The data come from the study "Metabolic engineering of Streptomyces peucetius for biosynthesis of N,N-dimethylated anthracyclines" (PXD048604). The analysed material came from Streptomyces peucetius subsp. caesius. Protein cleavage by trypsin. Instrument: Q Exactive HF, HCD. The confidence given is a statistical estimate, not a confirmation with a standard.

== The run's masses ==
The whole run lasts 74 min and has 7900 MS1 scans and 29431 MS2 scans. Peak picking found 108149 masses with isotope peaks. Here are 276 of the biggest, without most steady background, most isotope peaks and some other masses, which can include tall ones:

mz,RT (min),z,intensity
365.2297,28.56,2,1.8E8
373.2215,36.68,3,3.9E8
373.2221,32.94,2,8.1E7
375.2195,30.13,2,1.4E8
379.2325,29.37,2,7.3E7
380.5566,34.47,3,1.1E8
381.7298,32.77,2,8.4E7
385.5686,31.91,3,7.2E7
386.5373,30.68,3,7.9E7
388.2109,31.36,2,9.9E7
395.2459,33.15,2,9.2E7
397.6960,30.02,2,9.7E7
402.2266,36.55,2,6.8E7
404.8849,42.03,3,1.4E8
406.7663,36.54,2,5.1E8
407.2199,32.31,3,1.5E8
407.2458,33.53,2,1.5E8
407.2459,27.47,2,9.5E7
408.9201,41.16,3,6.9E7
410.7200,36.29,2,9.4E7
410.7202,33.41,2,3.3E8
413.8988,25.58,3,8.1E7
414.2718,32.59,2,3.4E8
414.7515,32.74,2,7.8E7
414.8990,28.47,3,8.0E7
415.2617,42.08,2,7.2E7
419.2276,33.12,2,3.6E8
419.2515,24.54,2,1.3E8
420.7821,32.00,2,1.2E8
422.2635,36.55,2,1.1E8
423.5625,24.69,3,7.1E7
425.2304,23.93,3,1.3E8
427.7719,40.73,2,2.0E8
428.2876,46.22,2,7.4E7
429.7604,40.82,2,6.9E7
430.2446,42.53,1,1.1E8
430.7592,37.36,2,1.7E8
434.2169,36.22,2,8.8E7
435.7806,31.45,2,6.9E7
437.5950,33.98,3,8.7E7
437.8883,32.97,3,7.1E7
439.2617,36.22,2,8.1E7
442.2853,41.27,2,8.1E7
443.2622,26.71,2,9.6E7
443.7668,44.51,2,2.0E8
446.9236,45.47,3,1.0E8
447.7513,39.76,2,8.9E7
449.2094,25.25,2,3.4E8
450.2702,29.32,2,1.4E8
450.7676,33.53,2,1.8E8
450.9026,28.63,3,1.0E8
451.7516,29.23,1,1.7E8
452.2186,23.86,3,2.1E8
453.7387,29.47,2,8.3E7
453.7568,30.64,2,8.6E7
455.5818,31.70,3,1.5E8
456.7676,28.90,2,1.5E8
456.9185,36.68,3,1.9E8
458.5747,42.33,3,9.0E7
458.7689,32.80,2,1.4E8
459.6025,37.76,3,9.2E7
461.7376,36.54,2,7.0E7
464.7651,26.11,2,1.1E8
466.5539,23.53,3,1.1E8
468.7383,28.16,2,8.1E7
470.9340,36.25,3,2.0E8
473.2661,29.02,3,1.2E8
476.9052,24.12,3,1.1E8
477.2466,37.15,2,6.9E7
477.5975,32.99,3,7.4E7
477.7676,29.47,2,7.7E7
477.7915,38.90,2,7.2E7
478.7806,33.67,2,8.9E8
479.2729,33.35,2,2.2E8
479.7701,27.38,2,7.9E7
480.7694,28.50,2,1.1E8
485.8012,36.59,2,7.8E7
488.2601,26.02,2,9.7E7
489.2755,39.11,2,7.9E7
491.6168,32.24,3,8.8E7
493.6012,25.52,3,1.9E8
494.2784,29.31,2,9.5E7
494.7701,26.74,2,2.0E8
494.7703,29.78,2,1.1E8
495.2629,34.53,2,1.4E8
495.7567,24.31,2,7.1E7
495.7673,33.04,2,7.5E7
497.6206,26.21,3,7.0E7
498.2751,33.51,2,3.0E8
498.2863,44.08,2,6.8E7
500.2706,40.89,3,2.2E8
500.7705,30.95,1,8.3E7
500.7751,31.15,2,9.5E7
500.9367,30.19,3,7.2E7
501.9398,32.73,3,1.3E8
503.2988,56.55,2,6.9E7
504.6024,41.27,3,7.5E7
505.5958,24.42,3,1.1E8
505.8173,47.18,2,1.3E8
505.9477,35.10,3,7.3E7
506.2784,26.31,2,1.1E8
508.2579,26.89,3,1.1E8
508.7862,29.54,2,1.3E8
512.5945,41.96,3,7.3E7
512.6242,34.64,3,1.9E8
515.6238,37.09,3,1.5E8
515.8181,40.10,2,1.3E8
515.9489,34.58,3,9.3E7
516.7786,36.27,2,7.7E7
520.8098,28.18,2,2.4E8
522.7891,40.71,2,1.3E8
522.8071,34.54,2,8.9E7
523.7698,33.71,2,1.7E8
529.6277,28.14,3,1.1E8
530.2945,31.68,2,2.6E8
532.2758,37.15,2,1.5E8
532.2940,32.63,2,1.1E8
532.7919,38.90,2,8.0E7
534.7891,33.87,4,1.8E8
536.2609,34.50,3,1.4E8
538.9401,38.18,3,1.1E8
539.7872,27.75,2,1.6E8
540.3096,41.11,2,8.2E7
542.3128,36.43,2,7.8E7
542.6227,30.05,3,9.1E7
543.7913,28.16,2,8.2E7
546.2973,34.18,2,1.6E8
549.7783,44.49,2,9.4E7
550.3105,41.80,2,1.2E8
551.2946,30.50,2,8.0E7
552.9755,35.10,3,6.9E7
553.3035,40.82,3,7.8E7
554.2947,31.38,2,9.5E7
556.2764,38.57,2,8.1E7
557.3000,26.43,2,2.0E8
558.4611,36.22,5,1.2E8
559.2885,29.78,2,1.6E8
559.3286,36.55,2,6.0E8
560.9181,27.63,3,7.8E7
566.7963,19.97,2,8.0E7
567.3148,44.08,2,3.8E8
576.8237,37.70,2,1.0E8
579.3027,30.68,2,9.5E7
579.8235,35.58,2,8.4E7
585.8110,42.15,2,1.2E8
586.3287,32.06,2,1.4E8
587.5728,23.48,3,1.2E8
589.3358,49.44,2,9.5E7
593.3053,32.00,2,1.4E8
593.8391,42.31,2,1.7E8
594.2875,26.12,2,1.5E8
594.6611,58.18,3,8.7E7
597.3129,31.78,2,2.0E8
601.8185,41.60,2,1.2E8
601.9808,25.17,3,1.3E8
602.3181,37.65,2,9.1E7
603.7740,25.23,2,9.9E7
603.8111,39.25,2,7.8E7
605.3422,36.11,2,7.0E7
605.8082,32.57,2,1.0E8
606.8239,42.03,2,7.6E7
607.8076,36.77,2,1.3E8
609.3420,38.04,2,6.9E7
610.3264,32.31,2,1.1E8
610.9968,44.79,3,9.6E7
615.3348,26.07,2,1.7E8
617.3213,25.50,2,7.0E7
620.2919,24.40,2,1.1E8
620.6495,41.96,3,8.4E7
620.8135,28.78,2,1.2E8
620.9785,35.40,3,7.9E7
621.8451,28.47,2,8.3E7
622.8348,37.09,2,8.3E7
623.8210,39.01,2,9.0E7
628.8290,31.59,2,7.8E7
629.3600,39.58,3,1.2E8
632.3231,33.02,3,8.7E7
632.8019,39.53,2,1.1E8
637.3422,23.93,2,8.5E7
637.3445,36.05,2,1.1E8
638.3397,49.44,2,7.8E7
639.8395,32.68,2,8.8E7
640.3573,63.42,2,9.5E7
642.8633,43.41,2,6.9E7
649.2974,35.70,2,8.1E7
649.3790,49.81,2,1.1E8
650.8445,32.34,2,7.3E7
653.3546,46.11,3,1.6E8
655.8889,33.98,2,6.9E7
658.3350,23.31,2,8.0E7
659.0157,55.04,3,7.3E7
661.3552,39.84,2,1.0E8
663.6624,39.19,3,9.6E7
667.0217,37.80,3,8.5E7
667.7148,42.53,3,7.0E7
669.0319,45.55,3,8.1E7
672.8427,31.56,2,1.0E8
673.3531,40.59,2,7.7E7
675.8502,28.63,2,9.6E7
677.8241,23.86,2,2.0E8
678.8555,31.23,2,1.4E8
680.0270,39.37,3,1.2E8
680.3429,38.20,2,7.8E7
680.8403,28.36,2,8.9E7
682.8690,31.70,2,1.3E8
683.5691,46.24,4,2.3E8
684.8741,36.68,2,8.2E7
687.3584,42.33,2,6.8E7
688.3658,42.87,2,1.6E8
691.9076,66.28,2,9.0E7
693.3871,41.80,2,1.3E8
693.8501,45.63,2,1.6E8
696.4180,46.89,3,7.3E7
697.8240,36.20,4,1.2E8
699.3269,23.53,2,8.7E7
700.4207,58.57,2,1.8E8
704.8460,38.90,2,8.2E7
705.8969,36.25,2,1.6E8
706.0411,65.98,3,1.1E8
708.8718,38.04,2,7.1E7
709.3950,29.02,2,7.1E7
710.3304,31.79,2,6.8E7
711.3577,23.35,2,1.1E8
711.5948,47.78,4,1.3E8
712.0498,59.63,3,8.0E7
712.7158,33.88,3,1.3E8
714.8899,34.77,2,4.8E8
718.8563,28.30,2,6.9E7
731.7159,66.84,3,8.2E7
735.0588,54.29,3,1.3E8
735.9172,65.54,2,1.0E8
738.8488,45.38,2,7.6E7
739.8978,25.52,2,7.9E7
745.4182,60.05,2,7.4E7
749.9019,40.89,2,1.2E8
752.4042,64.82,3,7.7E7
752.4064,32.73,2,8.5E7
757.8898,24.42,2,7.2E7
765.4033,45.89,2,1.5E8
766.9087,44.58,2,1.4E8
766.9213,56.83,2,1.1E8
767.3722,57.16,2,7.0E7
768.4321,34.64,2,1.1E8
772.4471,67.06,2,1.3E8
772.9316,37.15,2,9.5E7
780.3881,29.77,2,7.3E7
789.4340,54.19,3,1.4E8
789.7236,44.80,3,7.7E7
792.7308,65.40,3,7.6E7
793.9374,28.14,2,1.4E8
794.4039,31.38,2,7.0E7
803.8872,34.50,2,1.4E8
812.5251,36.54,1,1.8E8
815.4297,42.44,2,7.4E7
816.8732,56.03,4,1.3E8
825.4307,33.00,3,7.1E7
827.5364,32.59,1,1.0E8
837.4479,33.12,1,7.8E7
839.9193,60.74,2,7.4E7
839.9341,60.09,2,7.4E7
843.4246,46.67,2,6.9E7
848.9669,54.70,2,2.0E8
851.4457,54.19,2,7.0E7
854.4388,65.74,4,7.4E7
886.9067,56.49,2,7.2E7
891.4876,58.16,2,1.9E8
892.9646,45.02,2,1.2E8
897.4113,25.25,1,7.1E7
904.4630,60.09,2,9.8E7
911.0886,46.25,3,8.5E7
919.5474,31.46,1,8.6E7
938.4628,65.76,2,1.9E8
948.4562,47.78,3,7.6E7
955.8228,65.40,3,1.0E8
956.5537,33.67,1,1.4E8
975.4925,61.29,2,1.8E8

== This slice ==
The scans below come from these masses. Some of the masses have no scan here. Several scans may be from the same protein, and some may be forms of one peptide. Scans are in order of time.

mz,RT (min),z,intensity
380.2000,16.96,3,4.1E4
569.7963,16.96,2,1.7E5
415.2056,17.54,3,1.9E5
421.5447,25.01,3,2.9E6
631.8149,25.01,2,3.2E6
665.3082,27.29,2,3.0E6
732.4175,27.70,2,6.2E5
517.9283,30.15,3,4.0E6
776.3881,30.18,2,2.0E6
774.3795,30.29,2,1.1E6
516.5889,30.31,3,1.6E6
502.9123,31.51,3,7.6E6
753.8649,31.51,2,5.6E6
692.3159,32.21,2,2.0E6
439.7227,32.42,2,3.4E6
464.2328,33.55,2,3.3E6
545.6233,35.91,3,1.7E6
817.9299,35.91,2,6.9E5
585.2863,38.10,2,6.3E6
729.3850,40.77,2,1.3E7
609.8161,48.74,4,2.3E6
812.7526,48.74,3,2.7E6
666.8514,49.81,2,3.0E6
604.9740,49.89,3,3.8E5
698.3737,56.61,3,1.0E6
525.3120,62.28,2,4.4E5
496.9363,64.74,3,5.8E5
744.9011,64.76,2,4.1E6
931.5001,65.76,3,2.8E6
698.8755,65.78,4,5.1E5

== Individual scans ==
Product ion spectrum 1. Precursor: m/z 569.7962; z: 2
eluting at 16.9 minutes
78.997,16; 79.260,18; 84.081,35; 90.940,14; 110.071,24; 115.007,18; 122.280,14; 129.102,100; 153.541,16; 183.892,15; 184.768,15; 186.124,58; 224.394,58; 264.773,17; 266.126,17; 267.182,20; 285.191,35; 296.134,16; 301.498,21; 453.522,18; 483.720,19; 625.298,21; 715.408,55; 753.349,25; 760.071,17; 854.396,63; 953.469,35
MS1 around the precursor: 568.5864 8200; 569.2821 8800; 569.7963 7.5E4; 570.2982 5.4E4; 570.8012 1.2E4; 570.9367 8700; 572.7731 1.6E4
Proposed peptide: GKVTQASYER (good)
Fragment ions: [(854.396, "y7"), (186.124, "b2"), (285.191, "b3"), (953.469, "y8"), (84.081, "K-NH3 immonium"), (753.349, "y6"), (625.298, "y5"), (267.182, "b3-H2O")]

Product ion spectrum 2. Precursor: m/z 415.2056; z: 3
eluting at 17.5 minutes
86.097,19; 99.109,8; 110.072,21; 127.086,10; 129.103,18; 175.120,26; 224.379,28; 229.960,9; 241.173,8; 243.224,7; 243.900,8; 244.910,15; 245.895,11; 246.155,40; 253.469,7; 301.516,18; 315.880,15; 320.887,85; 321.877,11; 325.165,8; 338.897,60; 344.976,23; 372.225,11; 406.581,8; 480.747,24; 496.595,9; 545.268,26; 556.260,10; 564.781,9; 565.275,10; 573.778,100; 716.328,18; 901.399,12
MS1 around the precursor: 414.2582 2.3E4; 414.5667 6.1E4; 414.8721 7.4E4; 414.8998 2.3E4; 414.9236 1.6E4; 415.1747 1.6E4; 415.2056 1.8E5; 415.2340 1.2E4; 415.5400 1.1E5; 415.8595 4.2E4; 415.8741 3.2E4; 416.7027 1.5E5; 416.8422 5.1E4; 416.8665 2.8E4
Proposed peptide: PGENLSRDEAR (firm)
Fragment ions: [(573.778, "y10²⁺"), (246.155, "y2"), (175.120, "y1"), (545.268, "y9²⁺"), (480.747, "y8²⁺"), (86.097, "L/I immonium"), (716.328, "y6-NH3"), (127.086, "a2"), (564.781, "y10-H2O²⁺")]

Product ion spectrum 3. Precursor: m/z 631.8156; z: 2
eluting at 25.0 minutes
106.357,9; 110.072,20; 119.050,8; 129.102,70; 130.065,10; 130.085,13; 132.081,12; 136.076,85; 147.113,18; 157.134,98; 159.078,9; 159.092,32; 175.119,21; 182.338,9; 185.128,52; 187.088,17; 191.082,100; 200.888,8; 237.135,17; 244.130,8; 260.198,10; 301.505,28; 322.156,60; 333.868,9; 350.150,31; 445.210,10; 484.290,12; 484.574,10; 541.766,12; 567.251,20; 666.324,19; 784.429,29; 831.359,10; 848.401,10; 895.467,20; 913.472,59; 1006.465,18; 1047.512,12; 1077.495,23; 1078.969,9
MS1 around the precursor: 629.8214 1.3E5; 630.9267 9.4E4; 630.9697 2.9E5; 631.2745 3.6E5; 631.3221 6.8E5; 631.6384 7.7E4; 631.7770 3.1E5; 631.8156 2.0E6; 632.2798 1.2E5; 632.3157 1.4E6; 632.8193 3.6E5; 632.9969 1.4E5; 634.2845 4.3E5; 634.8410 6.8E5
Proposed peptide: YWETAQHVTK (good)
Fragment ions: [(136.076, "Y immonium"), (129.102, "y1-H2O"), (322.156, "a2"), (913.472, "y8"), (159.092, "W immonium"), (350.150, "b2"), (784.429, "y7"), (895.467, "y8-H2O"), (110.072, "H immonium"), (147.113, "y1"), (130.085, "y1-NH3"), (484.290, "y4"), (541.766, "y9-NH3²⁺")]

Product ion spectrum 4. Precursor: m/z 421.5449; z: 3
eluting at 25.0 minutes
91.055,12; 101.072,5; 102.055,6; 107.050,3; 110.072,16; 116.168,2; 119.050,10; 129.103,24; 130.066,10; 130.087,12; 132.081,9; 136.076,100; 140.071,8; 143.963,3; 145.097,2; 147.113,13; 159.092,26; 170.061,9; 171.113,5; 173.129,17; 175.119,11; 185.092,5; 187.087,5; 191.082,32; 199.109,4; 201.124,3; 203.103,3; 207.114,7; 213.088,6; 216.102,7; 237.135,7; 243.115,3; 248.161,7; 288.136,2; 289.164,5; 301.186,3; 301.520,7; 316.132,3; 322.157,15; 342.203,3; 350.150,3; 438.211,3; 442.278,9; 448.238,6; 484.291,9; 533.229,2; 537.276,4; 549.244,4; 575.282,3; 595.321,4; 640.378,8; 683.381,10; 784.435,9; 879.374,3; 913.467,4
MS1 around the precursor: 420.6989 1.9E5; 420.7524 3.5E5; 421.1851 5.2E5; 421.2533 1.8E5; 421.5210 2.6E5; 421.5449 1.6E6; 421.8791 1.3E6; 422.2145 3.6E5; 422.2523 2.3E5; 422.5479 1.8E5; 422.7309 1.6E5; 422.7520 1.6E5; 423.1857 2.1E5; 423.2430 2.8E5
Same neutral mass as scan 3, at another charge and at about the same time. Shared peaks include that scan's b2, y1, y4, y7 and y8.
Proposed peptide: YWETAQHVTK (firm)
Fragment ions: [(136.076, "Y immonium"), (159.092, "W immonium"), (129.103, "y1-H2O"), (173.129, "int. VT-CO"), (110.072, "H immonium"), (322.157, "a2"), (147.113, "y1"), (130.087, "y1-NH3"), (683.381, "y6"), (484.291, "y4"), (784.435, "y7"), (237.135, "int. HV"), (248.161, "y2"), (102.055, "E immonium"), (448.238, "y8-H2O²⁺"), (101.072, "Q immonium"), (913.467, "y8"), (595.321, "y5-NH3"), (350.150, "b2"), (316.132, "int. WE"), (201.124, "int. VT"), (438.211, "int. TAQH"), (288.136, "int. WE-CO")]

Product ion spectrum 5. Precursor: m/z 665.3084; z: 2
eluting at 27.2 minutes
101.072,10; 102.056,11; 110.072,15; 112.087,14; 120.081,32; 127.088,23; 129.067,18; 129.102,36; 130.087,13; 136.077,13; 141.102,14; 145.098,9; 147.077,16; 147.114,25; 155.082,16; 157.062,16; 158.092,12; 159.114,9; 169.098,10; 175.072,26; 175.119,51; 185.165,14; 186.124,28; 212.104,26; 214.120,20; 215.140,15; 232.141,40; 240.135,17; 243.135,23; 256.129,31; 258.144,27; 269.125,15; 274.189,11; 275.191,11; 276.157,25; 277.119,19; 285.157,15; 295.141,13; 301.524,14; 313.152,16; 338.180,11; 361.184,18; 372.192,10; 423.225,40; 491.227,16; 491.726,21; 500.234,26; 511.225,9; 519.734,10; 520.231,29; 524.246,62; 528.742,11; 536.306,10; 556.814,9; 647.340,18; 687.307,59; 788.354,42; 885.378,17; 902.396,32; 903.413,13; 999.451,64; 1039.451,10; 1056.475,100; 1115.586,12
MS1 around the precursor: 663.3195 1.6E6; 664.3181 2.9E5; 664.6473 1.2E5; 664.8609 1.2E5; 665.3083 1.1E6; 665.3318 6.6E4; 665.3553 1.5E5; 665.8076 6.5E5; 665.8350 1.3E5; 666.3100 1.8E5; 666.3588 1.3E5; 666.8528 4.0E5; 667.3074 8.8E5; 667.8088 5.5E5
Proposed peptide: SSVGPNTYYEGR (firm)
Fragment ions: [(1056.475, "y9"), (999.451, "y8"), (524.246, "y4"), (687.307, "y5"), (175.119, "y1"), (788.354, "y6"), (232.141, "y2"), (902.396, "y7"), (256.129, "b3-H2O"), (520.231, "y9-NH3²⁺"), (500.234, "y8²⁺"), (212.104, "int. PN"), (175.072, "b2"), (127.088, "int. GP-CO"), (491.726, "y8-NH3²⁺"), (361.184, "y3"), (885.378, "y7-NH3"), (157.062, "b2-H2O"), (491.227, "y8-H2O²⁺"), (147.077, "a2"), (155.082, "int. GP"), (313.152, "b4-H2O"), (269.125, "int. GPN"), (112.087, "R-NH3 immonium"), (136.077, "Y immonium"), (158.092, "y1-NH3"), (102.056, "E immonium"), (528.742, "y9²⁺"), (1039.451, "y9-NH3"), (519.734, "y9-H2O²⁺")]

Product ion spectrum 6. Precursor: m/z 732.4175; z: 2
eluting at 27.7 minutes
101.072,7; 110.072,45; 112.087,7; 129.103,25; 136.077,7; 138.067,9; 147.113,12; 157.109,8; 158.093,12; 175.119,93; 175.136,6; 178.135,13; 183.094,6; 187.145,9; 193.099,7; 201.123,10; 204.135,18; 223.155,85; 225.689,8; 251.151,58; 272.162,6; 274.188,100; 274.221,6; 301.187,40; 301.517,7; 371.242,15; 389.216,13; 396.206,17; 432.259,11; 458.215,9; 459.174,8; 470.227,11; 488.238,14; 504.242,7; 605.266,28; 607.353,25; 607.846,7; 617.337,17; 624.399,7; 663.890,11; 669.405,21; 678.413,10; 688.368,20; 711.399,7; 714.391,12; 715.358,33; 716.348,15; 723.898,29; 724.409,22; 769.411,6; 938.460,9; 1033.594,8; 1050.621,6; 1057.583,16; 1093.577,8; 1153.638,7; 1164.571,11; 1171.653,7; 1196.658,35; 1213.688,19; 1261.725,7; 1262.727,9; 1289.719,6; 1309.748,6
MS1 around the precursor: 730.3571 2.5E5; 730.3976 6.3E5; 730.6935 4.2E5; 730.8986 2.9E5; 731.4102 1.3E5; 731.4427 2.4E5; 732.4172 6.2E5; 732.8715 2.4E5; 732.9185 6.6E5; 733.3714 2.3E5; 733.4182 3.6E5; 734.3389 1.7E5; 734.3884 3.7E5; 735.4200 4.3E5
Proposed peptide: HIYQNLAPRPVR (firm)
Fragment ions: [(274.188, "y2"), (175.119, "y1"), (223.155, "a2"), (251.151, "b2"), (110.072, "H immonium"), (1196.658, "y10-NH3"), (723.898, "parent-NH3²⁺"), (607.353, "y10²⁺"), (1213.688, "y10"), (396.206, "b3-H2O"), (371.242, "y3"), (158.093, "y1-NH3"), (663.890, "y11²⁺"), (678.413, "y6-NH3"), (1262.727, "a11 iso1"), (1033.594, "y9-NH3"), (1093.577, "b9"), (157.109, "y1-H2O"), (112.087, "R-NH3 immonium"), (1261.725, "a11"), (101.072, "Q immonium"), (624.399, "y5"), (136.077, "Y immonium"), (1289.719, "b11"), (769.411, "b6"), (1050.621, "y9"), (1309.748, "y11-NH3")]

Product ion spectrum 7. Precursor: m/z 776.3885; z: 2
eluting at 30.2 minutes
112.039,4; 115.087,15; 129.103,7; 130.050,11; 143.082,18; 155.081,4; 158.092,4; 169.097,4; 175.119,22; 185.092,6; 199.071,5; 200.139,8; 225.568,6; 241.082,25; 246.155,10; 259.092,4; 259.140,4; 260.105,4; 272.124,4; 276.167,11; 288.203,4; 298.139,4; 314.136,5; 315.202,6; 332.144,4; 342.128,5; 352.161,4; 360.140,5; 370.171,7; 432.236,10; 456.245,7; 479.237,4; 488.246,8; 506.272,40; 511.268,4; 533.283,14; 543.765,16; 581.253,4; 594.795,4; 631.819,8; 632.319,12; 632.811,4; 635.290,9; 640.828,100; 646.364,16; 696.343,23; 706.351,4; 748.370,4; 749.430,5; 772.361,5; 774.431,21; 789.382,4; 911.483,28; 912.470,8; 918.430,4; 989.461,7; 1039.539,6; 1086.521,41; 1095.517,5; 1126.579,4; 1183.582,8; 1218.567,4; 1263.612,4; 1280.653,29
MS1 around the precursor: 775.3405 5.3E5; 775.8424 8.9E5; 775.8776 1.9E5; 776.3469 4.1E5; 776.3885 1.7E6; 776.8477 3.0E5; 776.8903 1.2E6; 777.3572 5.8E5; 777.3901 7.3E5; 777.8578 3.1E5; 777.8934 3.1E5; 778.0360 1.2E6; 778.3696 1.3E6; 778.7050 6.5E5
Proposed peptide: AAEPGSQHQLTWAR (firm)
Fragment ions: [(640.828, "y11²⁺"), (1280.653, "y11"), (911.483, "y7"), (696.343, "y12-H2O²⁺"), (175.119, "y1"), (774.431, "y6"), (143.082, "b2"), (646.364, "y5"), (115.087, "a2"), (533.283, "y4"), (632.319, "y11-NH3²⁺"), (246.155, "y2"), (432.236, "y3"), (635.290, "int. PGSQHQ"), (631.819, "y11-H2O²⁺"), (1183.582, "y10"), (370.171, "int. PGSQ"), (456.245, "y7²⁺"), (1039.539, "y8"), (1126.579, "y9"), (155.081, "int. PG"), (272.124, "b3"), (158.092, "y1-NH3"), (511.268, "y8-H2O²⁺"), (298.139, "int. AEP"), (1263.612, "y11-NH3")]

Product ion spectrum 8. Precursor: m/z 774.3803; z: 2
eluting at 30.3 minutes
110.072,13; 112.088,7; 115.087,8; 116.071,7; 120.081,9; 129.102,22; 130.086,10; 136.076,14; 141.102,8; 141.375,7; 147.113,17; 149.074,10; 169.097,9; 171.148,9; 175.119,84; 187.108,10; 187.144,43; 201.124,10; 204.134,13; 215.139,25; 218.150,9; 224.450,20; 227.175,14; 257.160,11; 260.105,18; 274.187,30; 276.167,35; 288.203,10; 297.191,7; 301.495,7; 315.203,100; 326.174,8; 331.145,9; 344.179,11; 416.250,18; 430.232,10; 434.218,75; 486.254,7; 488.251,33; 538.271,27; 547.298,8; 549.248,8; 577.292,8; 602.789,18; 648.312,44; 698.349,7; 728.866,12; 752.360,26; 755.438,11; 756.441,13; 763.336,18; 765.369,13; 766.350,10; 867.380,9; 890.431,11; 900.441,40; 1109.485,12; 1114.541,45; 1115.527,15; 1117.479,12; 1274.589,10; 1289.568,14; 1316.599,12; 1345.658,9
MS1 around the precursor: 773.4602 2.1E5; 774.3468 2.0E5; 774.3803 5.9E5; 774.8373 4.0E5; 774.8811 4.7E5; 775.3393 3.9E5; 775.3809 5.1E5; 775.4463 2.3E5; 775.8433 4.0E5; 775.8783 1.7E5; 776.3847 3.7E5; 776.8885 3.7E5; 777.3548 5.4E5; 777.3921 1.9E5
Proposed peptide: TLEEGRVDVDC(+57.02)VR (firm)
Fragment ions: [(175.119, "y1"), (434.218, "y3"), (1114.541, "b10"), (648.312, "y5"), (187.144, "a2"), (900.441, "b8"), (274.187, "y2"), (538.271, "y9²⁺"), (215.139, "b2"), (260.105, "int. C(+57.02)V"), (763.336, "y6"), (602.789, "y10²⁺"), (765.369, "parent-H2O²⁺"), (1316.599, "y11-NH3"), (257.160, "y2-NH3"), (344.179, "b3"), (326.174, "b3-H2O"), (549.248, "y4"), (112.088, "R-NH3 immonium")]

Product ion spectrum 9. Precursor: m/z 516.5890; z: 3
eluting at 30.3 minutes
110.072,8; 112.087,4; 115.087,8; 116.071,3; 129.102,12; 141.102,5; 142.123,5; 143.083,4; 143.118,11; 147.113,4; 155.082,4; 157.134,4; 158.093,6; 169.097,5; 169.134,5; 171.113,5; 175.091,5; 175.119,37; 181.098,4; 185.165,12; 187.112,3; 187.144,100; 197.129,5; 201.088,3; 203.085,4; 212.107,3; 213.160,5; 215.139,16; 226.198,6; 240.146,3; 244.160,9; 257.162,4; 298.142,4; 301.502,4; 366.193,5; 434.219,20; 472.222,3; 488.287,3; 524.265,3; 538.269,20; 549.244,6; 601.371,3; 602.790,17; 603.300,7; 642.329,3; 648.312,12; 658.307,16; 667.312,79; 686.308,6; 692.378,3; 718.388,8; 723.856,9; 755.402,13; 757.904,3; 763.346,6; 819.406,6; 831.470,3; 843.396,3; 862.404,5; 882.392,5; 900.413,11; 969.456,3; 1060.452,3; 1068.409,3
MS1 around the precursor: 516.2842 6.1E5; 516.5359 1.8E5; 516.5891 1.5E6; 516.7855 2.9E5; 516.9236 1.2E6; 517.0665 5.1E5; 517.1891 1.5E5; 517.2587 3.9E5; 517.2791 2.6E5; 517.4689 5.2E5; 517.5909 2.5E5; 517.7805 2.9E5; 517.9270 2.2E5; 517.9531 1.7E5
Same neutral mass as scan 8, at another charge and at about the same time. Recurring here: scan 8's b2, y1, y3, y4, y5, y6, y9²⁺ and y10²⁺.
Proposed peptide: TLEEGRVDVDC(+57.02)VR (firm)
Fragment ions: [(187.144, "a2"), (667.312, "y11²⁺"), (175.119, "y1"), (434.219, "y3"), (538.269, "y9²⁺"), (602.790, "y10²⁺"), (658.307, "y11-H2O²⁺"), (215.139, "b2"), (648.312, "y5"), (723.856, "y12²⁺"), (763.346, "y6"), (549.244, "y4"), (158.093, "y1-NH3"), (862.404, "y7"), (197.129, "b2-H2O"), (112.087, "R-NH3 immonium"), (257.162, "y2-NH3")]

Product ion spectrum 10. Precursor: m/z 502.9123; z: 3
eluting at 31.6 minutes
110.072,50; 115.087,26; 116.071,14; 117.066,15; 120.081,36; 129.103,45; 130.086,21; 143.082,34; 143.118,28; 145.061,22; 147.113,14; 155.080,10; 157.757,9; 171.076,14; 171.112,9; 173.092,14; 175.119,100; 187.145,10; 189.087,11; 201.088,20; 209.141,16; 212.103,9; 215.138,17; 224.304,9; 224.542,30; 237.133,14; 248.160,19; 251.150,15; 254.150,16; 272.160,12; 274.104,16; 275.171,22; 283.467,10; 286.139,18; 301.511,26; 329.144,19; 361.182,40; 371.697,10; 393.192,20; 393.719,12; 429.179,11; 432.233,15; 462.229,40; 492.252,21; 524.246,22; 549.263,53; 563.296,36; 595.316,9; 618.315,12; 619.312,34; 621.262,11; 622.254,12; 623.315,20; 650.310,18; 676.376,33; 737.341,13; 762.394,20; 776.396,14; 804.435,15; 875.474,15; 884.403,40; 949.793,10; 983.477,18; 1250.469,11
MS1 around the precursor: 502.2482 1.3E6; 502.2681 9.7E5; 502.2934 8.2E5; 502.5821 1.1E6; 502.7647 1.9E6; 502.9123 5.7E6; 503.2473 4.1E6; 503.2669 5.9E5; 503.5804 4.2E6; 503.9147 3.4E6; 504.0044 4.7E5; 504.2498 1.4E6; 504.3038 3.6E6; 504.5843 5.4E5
Proposed peptide: SGEIHVFSTSTGER (firm)
Fragment ions: [(175.119, "y1"), (549.263, "y5"), (110.072, "H immonium"), (884.403, "y8"), (462.229, "y4"), (361.182, "y3"), (120.081, "F immonium"), (145.061, "b2"), (524.246, "b5"), (623.315, "b6"), (983.477, "y9"), (650.310, "y6"), (274.104, "b3"), (117.066, "a2"), (737.341, "y7"), (595.316, "a6")]

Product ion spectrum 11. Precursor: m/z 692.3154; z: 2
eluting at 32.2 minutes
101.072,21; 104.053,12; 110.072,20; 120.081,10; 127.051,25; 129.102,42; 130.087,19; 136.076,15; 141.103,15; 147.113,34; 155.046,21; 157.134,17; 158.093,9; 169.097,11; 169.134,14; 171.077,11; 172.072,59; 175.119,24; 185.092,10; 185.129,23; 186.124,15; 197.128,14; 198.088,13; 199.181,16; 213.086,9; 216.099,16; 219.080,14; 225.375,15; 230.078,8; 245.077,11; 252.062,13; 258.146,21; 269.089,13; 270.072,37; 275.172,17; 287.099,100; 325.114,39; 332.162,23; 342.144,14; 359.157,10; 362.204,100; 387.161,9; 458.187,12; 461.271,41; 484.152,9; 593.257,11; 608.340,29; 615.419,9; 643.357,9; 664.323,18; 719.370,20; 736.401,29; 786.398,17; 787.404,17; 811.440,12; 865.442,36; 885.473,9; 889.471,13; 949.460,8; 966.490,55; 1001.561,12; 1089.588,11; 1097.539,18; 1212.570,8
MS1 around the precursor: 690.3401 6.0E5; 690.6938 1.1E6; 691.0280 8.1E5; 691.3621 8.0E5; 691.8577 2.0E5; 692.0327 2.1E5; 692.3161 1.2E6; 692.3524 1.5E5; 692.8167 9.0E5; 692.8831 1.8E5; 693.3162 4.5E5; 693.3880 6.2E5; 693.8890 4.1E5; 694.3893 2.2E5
Proposed peptide: GNDMTEQFVSQK (firm)
Fragment ions: [(362.204, "y3"), (287.099, "b3"), (172.072, "b2"), (966.490, "y8"), (129.102, "y1-H2O"), (461.271, "y4"), (270.072, "b3-NH3"), (865.442, "y7"), (147.113, "y1"), (608.340, "y5"), (736.401, "y6"), (155.046, "b2-NH3"), (258.146, "y2-NH3"), (101.072, "Q immonium"), (719.370, "y6-NH3"), (130.087, "y1-NH3"), (1097.539, "y9"), (275.172, "y2"), (216.099, "int. SQ"), (269.089, "b3-H2O"), (198.088, "int. SQ-H2O"), (104.053, "M immonium"), (359.157, "int. TEQ"), (120.081, "F immonium"), (1212.570, "y10"), (230.078, "int. ND"), (949.460, "y8-NH3")]

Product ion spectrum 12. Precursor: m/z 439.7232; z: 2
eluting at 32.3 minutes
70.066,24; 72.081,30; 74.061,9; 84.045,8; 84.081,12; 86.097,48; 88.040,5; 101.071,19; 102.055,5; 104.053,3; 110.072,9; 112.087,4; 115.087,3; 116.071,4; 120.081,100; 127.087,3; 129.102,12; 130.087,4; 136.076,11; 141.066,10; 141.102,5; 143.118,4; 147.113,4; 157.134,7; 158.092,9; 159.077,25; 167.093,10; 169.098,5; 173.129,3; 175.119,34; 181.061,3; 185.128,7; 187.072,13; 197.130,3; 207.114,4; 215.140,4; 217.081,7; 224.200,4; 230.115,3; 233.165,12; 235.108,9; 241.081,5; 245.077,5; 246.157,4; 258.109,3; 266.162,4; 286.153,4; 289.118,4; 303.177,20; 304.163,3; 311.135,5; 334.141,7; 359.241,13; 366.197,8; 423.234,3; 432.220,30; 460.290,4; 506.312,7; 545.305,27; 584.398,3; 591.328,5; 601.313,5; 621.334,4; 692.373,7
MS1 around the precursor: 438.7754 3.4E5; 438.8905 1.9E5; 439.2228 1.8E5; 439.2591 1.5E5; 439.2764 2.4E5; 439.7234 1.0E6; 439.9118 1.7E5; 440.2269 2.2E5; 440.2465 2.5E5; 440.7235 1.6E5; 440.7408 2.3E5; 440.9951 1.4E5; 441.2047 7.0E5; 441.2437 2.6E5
Proposed peptide: DAFLEGAR (firm)
Fragment ions: [(120.081, "F immonium"), (86.097, "L/I immonium"), (175.119, "y1"), (432.220, "y4"), (545.305, "y5"), (159.077, "a2"), (303.177, "y3"), (187.072, "b2"), (158.092, "y1-NH3"), (84.045, "E-H2O immonium"), (692.373, "y6"), (334.141, "b3"), (102.055, "E immonium"), (88.040, "a1"), (112.087, "R-NH3 immonium"), (246.157, "y2"), (286.153, "y3-NH3"), (258.109, "int. EGA")]

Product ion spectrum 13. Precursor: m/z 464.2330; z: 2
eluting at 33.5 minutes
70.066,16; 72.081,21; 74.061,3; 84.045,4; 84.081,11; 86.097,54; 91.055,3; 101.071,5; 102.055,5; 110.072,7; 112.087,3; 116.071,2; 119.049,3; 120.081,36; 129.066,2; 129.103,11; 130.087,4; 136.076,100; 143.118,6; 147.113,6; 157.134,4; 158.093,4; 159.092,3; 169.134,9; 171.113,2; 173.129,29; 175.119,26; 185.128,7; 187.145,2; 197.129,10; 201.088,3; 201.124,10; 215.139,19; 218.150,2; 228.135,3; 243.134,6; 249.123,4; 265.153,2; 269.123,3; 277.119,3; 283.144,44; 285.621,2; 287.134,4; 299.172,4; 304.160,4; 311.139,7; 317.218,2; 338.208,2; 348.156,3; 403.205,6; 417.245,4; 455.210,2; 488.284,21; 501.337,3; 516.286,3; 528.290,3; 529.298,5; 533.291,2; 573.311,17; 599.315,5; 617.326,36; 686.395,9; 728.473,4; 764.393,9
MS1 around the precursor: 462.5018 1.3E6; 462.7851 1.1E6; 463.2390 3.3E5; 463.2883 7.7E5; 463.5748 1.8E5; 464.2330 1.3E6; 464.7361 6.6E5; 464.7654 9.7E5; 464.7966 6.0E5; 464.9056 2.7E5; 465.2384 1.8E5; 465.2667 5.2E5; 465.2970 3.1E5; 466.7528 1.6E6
Proposed peptide: YFEAIER (firm)
Fragment ions: [(136.076, "Y immonium"), (86.097, "L/I immonium"), (283.144, "a2"), (617.326, "y5"), (120.081, "F immonium"), (175.119, "y1"), (488.284, "y4"), (215.139, "int. IE-CO"), (764.393, "y6"), (311.139, "b2"), (185.128, "int. AI"), (243.134, "int. IE"), (599.315, "y5-H2O"), (102.055, "E immonium"), (417.245, "y3"), (84.045, "E-H2O immonium"), (157.134, "int. AI-CO"), (287.134, "y2-NH3"), (304.160, "y2"), (249.123, "int. FE-CO"), (158.093, "y1-NH3"), (348.156, "int. FEA"), (277.119, "int. FE"), (201.088, "int. EA"), (112.087, "R-NH3 immonium")]

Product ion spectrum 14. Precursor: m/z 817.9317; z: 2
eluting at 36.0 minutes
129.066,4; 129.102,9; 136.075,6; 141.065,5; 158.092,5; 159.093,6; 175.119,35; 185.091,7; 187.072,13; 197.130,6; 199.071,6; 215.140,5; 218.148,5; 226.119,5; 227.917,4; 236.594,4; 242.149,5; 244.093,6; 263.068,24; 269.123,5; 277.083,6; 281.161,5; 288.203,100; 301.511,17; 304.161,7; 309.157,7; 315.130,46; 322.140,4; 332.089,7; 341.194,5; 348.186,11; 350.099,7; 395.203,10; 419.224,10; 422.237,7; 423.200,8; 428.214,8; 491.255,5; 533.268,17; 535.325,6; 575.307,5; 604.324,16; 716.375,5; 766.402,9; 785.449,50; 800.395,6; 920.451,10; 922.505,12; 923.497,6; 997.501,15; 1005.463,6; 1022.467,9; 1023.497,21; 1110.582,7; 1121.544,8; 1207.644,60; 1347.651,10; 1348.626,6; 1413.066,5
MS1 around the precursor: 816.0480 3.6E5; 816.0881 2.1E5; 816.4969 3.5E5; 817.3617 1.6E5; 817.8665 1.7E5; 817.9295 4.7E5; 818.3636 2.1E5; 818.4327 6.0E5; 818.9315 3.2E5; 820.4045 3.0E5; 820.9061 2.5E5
Proposed peptide: ADQLPSTHPITADIR (firm)
Fragment ions: [(288.203, "y2"), (1207.644, "y11"), (785.449, "y7"), (315.130, "b3"), (175.119, "y1"), (604.324, "y11²⁺"), (187.072, "b2"), (922.505, "y8"), (1347.651, "b13"), (423.200, "int. PSTH"), (428.214, "b4"), (1110.582, "y10"), (185.091, "int. PS"), (197.130, "int. IT-H2O"), (244.093, "int. DQ"), (575.307, "y5"), (716.375, "y13-NH3²⁺"), (242.149, "int. QL"), (215.140, "int. IT"), (158.092, "y1-NH3")]

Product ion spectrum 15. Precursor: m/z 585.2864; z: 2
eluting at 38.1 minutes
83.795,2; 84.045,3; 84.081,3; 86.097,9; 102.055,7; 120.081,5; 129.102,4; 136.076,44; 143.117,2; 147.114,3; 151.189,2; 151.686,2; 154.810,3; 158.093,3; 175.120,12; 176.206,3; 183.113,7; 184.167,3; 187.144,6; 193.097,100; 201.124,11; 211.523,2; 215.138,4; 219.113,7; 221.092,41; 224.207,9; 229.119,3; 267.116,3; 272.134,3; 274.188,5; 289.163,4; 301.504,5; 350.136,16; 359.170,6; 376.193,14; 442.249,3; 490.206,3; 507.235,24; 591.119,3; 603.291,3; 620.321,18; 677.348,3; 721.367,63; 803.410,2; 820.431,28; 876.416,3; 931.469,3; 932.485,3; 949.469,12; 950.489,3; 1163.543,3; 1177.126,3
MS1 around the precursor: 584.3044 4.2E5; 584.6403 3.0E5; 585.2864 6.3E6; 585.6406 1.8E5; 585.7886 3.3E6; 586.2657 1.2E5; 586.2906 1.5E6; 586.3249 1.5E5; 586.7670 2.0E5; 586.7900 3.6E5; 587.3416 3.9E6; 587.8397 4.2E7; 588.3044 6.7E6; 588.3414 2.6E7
Proposed peptide: GYEVTLMSNR (firm)
Fragment ions: [(193.097, "a2"), (721.367, "y6"), (136.076, "Y immonium"), (221.092, "b2"), (820.431, "y7"), (507.235, "y4"), (620.321, "y5"), (350.136, "b3"), (376.193, "y3"), (175.120, "y1"), (949.469, "y8"), (201.124, "int. VT"), (86.097, "L/I immonium"), (183.113, "int. VT-H2O"), (102.055, "E immonium"), (187.144, "int. TL-CO"), (359.170, "y3-NH3"), (289.163, "y2"), (215.138, "int. TL"), (272.134, "y2-NH3"), (490.206, "y4-NH3"), (158.093, "y1-NH3"), (229.119, "int. EV"), (603.291, "y5-NH3"), (931.469, "y8-H2O"), (84.045, "E-H2O immonium"), (803.410, "y7-NH3")]

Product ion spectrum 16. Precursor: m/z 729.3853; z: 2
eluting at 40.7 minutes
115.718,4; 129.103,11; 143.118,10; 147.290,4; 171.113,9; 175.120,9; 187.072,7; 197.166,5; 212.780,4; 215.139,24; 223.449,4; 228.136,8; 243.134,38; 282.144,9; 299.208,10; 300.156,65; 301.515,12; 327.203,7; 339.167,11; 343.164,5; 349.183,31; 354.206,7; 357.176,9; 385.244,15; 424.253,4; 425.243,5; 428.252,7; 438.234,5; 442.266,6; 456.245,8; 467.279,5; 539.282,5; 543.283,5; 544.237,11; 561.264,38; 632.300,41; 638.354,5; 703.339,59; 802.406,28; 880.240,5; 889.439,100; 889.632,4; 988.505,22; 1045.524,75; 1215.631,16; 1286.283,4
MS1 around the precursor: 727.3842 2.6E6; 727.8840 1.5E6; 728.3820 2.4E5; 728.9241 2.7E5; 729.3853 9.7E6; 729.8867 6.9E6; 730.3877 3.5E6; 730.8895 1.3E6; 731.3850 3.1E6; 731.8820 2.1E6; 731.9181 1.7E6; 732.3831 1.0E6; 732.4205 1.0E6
Proposed peptide: IEGLGVSVAAPDSSR (firm)
Fragment ions: [(889.439, "y9"), (1045.524, "y11"), (300.156, "b3"), (703.339, "y7"), (632.300, "y6"), (243.134, "b2"), (561.264, "y5"), (349.183, "y3"), (802.406, "y8"), (215.139, "a2"), (988.505, "y10"), (1215.631, "y13"), (544.237, "y5-NH3"), (143.118, "int. GL-CO"), (357.176, "int. EGLG"), (282.144, "b3-H2O"), (171.113, "int. GL"), (175.120, "y1"), (228.136, "int. GLG"), (327.203, "int. GLGV"), (187.072, "int. EG"), (343.164, "y7-H2O²⁺"), (638.354, "b7-H2O")]

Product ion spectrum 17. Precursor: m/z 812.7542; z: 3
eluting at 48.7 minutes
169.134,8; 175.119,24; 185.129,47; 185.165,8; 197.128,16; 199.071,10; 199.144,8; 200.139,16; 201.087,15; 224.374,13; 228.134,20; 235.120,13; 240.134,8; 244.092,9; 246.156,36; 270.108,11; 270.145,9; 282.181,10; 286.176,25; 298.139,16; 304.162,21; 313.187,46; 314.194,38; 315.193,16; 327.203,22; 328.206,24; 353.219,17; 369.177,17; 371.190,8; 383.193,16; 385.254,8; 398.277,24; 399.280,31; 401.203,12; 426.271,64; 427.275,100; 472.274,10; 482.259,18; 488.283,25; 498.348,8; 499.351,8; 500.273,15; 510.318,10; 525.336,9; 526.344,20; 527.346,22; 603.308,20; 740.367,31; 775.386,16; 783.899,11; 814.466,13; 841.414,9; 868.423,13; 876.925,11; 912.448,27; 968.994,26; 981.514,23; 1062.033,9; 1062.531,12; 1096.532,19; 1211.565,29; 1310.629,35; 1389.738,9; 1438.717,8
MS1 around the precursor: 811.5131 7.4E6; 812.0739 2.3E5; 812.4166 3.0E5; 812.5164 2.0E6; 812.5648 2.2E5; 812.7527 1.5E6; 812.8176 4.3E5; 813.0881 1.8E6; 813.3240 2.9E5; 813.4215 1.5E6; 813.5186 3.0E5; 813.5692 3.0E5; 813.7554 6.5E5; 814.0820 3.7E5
Proposed peptide: LAESVIAADQKVDDLQHDLEAR (firm)
Fragment ions: [(185.129, "b2"), (246.156, "y2"), (1310.629, "y11"), (740.367, "y6"), (1211.565, "y10"), (912.448, "y16²⁺"), (968.994, "y17²⁺"), (488.283, "y4"), (286.176, "a3"), (175.119, "y1"), (981.514, "y8"), (603.308, "y5"), (1096.532, "y9"), (482.259, "b5-H2O"), (383.193, "b4-H2O"), (775.386, "y13-NH3²⁺"), (201.087, "int. AE"), (500.273, "b5"), (868.423, "y7"), (1062.531, "y19²⁺ iso1"), (401.203, "b4"), (783.899, "y13²⁺"), (876.925, "y15²⁺"), (472.274, "a5"), (841.414, "y14²⁺"), (244.092, "int. DQ"), (1062.033, "y19²⁺"), (371.190, "int. IAAD"), (1438.717, "y12")]

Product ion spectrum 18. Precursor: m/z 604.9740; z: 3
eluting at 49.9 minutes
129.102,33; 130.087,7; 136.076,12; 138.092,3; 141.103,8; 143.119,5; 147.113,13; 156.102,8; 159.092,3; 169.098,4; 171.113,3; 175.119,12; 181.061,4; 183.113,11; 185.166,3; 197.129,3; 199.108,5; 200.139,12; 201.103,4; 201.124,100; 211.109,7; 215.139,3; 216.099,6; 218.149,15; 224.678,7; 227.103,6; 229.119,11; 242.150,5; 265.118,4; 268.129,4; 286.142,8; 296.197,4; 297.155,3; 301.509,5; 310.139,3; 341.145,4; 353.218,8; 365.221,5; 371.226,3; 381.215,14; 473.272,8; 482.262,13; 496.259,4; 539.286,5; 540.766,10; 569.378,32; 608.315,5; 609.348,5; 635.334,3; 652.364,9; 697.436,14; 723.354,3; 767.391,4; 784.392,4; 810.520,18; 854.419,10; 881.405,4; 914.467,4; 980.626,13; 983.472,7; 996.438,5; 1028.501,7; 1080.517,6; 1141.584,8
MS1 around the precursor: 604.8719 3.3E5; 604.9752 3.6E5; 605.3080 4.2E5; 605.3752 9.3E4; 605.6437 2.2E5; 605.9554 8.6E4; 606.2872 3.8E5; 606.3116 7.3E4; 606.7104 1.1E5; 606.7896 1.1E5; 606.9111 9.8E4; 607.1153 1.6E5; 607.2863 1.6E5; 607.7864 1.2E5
Proposed peptide: DLEDAKLNFDGITYAK (firm)
Fragment ions: [(201.124, "a2"), (129.102, "y1-H2O"), (218.149, "y2"), (381.215, "y3"), (482.262, "y4"), (147.113, "y1"), (200.139, "y2-H2O"), (136.076, "Y immonium"), (229.119, "b2"), (652.364, "y6"), (1141.584, "y10"), (1028.501, "y9"), (211.109, "b2-H2O"), (130.087, "y1-NH3"), (914.467, "y8"), (767.391, "y7"), (784.392, "y14-NH3²⁺")]
Probably co-isolated: EVGLLQPVVVR [z=2] - y1 175.119, y5 569.378, y6 697.436, y7 810.520, y9 980.626

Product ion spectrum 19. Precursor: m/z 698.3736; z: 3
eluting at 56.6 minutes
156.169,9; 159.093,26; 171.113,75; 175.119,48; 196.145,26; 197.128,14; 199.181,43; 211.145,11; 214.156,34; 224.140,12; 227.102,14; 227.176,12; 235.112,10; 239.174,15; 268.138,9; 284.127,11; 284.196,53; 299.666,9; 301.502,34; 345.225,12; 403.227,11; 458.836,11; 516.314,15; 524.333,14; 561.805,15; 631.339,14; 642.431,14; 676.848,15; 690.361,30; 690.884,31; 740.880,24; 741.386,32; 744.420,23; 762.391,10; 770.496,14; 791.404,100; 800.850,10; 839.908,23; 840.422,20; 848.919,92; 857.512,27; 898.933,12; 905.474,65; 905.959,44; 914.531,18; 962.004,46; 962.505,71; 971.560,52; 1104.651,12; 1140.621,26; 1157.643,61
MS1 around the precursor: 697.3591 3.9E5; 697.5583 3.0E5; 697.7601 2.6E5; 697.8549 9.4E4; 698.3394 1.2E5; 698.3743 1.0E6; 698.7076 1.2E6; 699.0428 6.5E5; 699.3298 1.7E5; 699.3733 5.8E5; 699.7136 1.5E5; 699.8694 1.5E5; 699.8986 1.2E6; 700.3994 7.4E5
Proposed peptide: AVLIDTGATESAEFFPLRR (good)
Fragment ions: [(791.404, "y14²⁺"), (848.919, "y15²⁺"), (171.113, "b2"), (962.505, "y17²⁺ iso1"), (284.196, "b3"), (175.119, "y1"), (962.004, "y17²⁺"), (741.386, "y13²⁺ iso1"), (740.880, "y13²⁺"), (839.908, "y15-H2O²⁺"), (676.848, "y11²⁺"), (561.805, "y9²⁺"), (524.333, "y4-NH3")]

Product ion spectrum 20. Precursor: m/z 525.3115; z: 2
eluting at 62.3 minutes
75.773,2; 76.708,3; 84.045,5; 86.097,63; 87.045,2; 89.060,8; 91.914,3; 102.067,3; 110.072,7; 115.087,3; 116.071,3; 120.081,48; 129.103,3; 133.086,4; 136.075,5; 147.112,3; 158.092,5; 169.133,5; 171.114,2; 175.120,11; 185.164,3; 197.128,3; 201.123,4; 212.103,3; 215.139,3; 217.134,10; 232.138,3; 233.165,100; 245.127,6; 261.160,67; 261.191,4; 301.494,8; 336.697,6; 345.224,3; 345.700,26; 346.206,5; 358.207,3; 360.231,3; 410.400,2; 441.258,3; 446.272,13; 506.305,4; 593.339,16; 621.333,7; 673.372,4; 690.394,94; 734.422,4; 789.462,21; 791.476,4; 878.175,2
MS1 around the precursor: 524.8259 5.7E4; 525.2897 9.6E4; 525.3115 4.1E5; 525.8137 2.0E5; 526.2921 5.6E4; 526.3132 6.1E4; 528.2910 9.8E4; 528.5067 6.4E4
Proposed peptide: FIVPFTLGR (firm)
Fragment ions: [(233.165, "a2"), (690.394, "y6"), (261.160, "b2"), (86.097, "L/I immonium"), (120.081, "F immonium"), (345.700, "y6²⁺"), (789.462, "y7"), (593.339, "y5"), (446.272, "y4"), (175.120, "y1"), (217.134, "int. PF-CO"), (245.127, "int. PF"), (336.697, "y6-H2O²⁺"), (169.133, "int. VP-CO"), (158.092, "y1-NH3"), (673.372, "y6-NH3"), (345.224, "y3"), (197.128, "int. VP"), (360.231, "b3"), (232.138, "y2"), (215.139, "int. TL"), (171.114, "int. LG")]

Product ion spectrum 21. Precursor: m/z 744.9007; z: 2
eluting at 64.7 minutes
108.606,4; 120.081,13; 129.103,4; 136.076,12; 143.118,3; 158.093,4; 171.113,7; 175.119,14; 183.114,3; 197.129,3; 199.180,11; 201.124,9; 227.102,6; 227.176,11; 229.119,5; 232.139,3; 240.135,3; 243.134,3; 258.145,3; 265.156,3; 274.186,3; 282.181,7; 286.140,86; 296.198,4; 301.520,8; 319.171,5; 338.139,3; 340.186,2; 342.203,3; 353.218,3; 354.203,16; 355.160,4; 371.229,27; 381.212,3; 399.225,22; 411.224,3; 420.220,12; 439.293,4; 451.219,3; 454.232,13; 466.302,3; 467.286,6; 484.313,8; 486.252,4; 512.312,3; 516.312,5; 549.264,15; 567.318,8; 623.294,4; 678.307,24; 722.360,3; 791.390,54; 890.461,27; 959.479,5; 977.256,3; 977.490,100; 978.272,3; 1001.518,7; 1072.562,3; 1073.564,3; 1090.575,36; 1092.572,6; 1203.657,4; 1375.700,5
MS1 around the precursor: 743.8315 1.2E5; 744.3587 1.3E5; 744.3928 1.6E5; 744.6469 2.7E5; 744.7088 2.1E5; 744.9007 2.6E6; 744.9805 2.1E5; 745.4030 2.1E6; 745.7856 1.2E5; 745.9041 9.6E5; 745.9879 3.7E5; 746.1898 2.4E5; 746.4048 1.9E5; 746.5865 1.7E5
Proposed peptide: LGDLLSVLEETSGR (firm)
Fragment ions: [(977.490, "y9"), (286.140, "b3"), (791.390, "y7"), (1090.575, "y10"), (890.461, "y8"), (371.229, "a4"), (678.307, "y6"), (399.225, "b4"), (549.264, "y5"), (175.119, "y1"), (420.220, "y4"), (227.176, "int. LL"), (199.180, "int. LL-CO"), (201.124, "int. LS"), (484.313, "a5"), (171.113, "b2"), (319.171, "y3"), (229.119, "int. DL"), (1375.700, "y13"), (959.479, "y9-H2O"), (158.093, "y1-NH3"), (1203.657, "y11"), (258.145, "a3"), (1073.564, "y10-H2O iso1"), (243.134, "int. LE"), (512.312, "b5"), (342.203, "int. DLL"), (1072.562, "y10-H2O"), (183.114, "int. LS-H2O"), (143.118, "a2"), (381.212, "b4-H2O"), (232.139, "y2")]

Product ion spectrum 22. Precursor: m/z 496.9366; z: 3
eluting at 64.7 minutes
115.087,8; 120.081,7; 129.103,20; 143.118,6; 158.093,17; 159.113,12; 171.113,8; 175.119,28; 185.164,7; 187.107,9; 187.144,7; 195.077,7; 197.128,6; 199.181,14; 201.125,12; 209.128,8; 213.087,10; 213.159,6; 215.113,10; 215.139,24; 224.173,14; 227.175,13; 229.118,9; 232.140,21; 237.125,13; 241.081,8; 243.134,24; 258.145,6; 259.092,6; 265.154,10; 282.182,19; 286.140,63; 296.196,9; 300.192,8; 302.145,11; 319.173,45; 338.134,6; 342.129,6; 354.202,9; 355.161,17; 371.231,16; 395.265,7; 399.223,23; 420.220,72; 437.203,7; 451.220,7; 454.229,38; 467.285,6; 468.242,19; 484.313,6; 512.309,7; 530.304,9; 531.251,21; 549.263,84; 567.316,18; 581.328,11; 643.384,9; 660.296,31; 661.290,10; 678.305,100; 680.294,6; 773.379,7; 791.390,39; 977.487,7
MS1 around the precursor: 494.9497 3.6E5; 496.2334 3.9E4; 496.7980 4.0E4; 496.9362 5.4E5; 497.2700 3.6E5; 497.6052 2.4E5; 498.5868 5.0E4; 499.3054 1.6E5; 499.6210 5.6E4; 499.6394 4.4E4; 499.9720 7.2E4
Same neutral mass as scan 21, in a different charge state and at about the same time. Shared peaks include scan 21's y1, y2, y3, y4, y5, y6, y7 and y9.
Proposed peptide: LGDLLSVLEETSGR (firm)
Fragment ions: [(678.305, "y6"), (549.263, "y5"), (420.220, "y4"), (286.140, "b3"), (319.173, "y3"), (791.390, "y7"), (660.296, "y6-H2O"), (175.119, "y1"), (243.134, "int. LE"), (215.139, "int. LE-CO"), (399.223, "b4"), (531.251, "y5-H2O"), (232.140, "y2"), (282.182, "int. LSV-H2O"), (158.093, "y1-NH3"), (371.231, "a4"), (199.181, "int. LL-CO"), (227.175, "int. LL"), (201.125, "int. LS"), (159.113, "int. SV-CO"), (581.328, "b6-H2O"), (302.145, "y3-NH3"), (215.113, "y2-NH3"), (229.118, "int. DL"), (187.107, "int. SV"), (300.192, "int. LSV"), (241.081, "int. EE-H2O"), (171.113, "b2"), (512.309, "b5"), (977.487, "y9"), (185.164, "int. VL-CO"), (773.379, "y7-H2O"), (484.313, "a5"), (258.145, "a3"), (143.118, "a2"), (259.092, "int. EE"), (213.159, "int. VL")]

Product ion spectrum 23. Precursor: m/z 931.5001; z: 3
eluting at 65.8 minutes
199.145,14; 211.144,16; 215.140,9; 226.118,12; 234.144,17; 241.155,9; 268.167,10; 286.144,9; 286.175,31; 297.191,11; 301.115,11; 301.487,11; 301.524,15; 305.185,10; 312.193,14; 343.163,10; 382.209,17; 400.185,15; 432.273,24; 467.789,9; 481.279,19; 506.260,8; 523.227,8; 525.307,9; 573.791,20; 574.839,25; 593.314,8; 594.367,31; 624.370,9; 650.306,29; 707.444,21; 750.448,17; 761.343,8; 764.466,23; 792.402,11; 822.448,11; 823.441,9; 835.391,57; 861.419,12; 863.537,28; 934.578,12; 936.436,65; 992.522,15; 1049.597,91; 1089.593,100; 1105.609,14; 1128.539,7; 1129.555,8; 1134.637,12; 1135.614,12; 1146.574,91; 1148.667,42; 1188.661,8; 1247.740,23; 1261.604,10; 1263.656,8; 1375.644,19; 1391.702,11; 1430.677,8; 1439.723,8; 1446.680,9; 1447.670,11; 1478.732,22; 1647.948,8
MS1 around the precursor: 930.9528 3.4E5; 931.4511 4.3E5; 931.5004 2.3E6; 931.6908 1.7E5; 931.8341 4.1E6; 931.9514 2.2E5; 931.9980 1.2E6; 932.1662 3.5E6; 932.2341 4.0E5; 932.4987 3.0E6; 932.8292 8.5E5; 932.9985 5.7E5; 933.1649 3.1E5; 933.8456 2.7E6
Proposed peptide: LPGGGLVLGVADVVVANDPITGQGSNSASK (good)
Fragment ions: [(1049.597, "b12"), (1146.574, "y12"), (936.436, "y10"), (835.391, "y9"), (1148.667, "b13"), (594.367, "b7"), (650.306, "y7"), (863.537, "b10"), (764.466, "b9"), (1247.740, "b14"), (707.444, "b8"), (573.791, "y12²⁺"), (481.279, "int. PGGGLV"), (1375.644, "y14"), (382.209, "b5"), (234.144, "y2"), (211.144, "b2"), (400.185, "int. VAND"), (199.145, "int. VV"), (312.193, "int. PIT"), (934.578, "b11"), (301.115, "int. AND"), (1261.604, "y13"), (343.163, "int. GVAD"), (268.167, "b3"), (305.185, "y3"), (215.140, "int. IT"), (1446.680, "y15"), (506.260, "y5"), (1129.555, "y12-NH3"), (761.343, "y8-NH3")]

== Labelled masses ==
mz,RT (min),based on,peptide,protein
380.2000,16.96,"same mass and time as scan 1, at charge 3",GKVTQASYER,pepN
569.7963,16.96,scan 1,GKVTQASYER,pepN
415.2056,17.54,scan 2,PGENLSRDEAR,pepN
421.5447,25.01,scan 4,YWETAQHVTK,FAD-binding oxidoreductase (A0ABY6IBH9)
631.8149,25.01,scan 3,YWETAQHVTK,FAD-binding oxidoreductase (A0ABY6IBH9)
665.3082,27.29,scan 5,SSVGPNTYYEGR,-
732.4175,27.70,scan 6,HIYQNLAPRPVR,Aldehyde dehydrogenase family protein (A0ABY6IAE3)
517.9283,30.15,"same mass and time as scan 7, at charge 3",AAEPGSQHQLTWAR,pepN
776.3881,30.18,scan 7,AAEPGSQHQLTWAR,pepN
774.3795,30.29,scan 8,TLEEGRVDVDC(+57.02)VR,Aldehyde dehydrogenase family protein (A0ABY6IAE3)
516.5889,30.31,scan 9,TLEEGRVDVDC(+57.02)VR,Aldehyde dehydrogenase family protein (A0ABY6IAE3)
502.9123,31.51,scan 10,SGEIHVFSTSTGER,-
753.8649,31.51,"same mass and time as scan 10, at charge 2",SGEIHVFSTSTGER,-
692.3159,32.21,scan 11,GNDMTEQFVSQK,-
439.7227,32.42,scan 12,DAFLEGAR,pepN
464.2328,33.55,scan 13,YFEAIER,pepN
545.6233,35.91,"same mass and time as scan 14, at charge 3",ADQLPSTHPITADIR,pepN
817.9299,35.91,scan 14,ADQLPSTHPITADIR,pepN
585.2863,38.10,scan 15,GYEVTLMSNR,FAD-binding oxidoreductase (A0ABY6IBH9)
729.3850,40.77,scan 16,IEGLGVSVAAPDSSR,FAD-binding oxidoreductase (A0ABY6IBH9)
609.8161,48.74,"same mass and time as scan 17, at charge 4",LAESVIAADQKVDDLQHDLEAR,-
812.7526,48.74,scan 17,LAESVIAADQKVDDLQHDLEAR,-
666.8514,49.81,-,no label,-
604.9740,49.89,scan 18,DLEDAKLNFDGITYAK,pepN
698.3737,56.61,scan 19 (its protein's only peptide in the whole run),AVLIDTGATESAEFFPLRR,MBL fold metallo-hydrolase (A0ABY6IEU5) (rests on one peptide)
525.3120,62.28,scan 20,FIVPFTLGR,-
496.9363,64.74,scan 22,LGDLLSVLEETSGR,pepN
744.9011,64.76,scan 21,LGDLLSVLEETSGR,pepN
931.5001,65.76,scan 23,LPGGGLVLGVADVVVANDPITGQGSNSASK,FAD-binding oxidoreductase (A0ABY6IBH9)
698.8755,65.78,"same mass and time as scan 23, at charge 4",LPGGGLVLGVADVVVANDPITGQGSNSASK,FAD-binding oxidoreductase (A0ABY6IBH9)

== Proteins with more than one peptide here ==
- Scans 1, 2, 7, 12, 13, 14, 18, 21 and 22: 8 peptides of Aminopeptidase N (pepN, A0ABY6I5E3). These scans cover residues 2-12, 293-302, 367-397, 412-419, 432-445, 643-656 and 779-785 of its 853 residues.
- Scans 3, 4, 15, 16 and 23: 4 peptides of FAD-binding oxidoreductase (OGH68_24785, A0ABY6IBH9). These scans cover residues 24-33, 72-86, 284-313 and 342-351 of its 411 residues.
- Scans 6, 8 and 9: 2 peptides of Aldehyde dehydrogenase family protein (OGH68_22445, A0ABY6IAE3). These scans cover residues 98-110 and 480-491 of its 495 residues.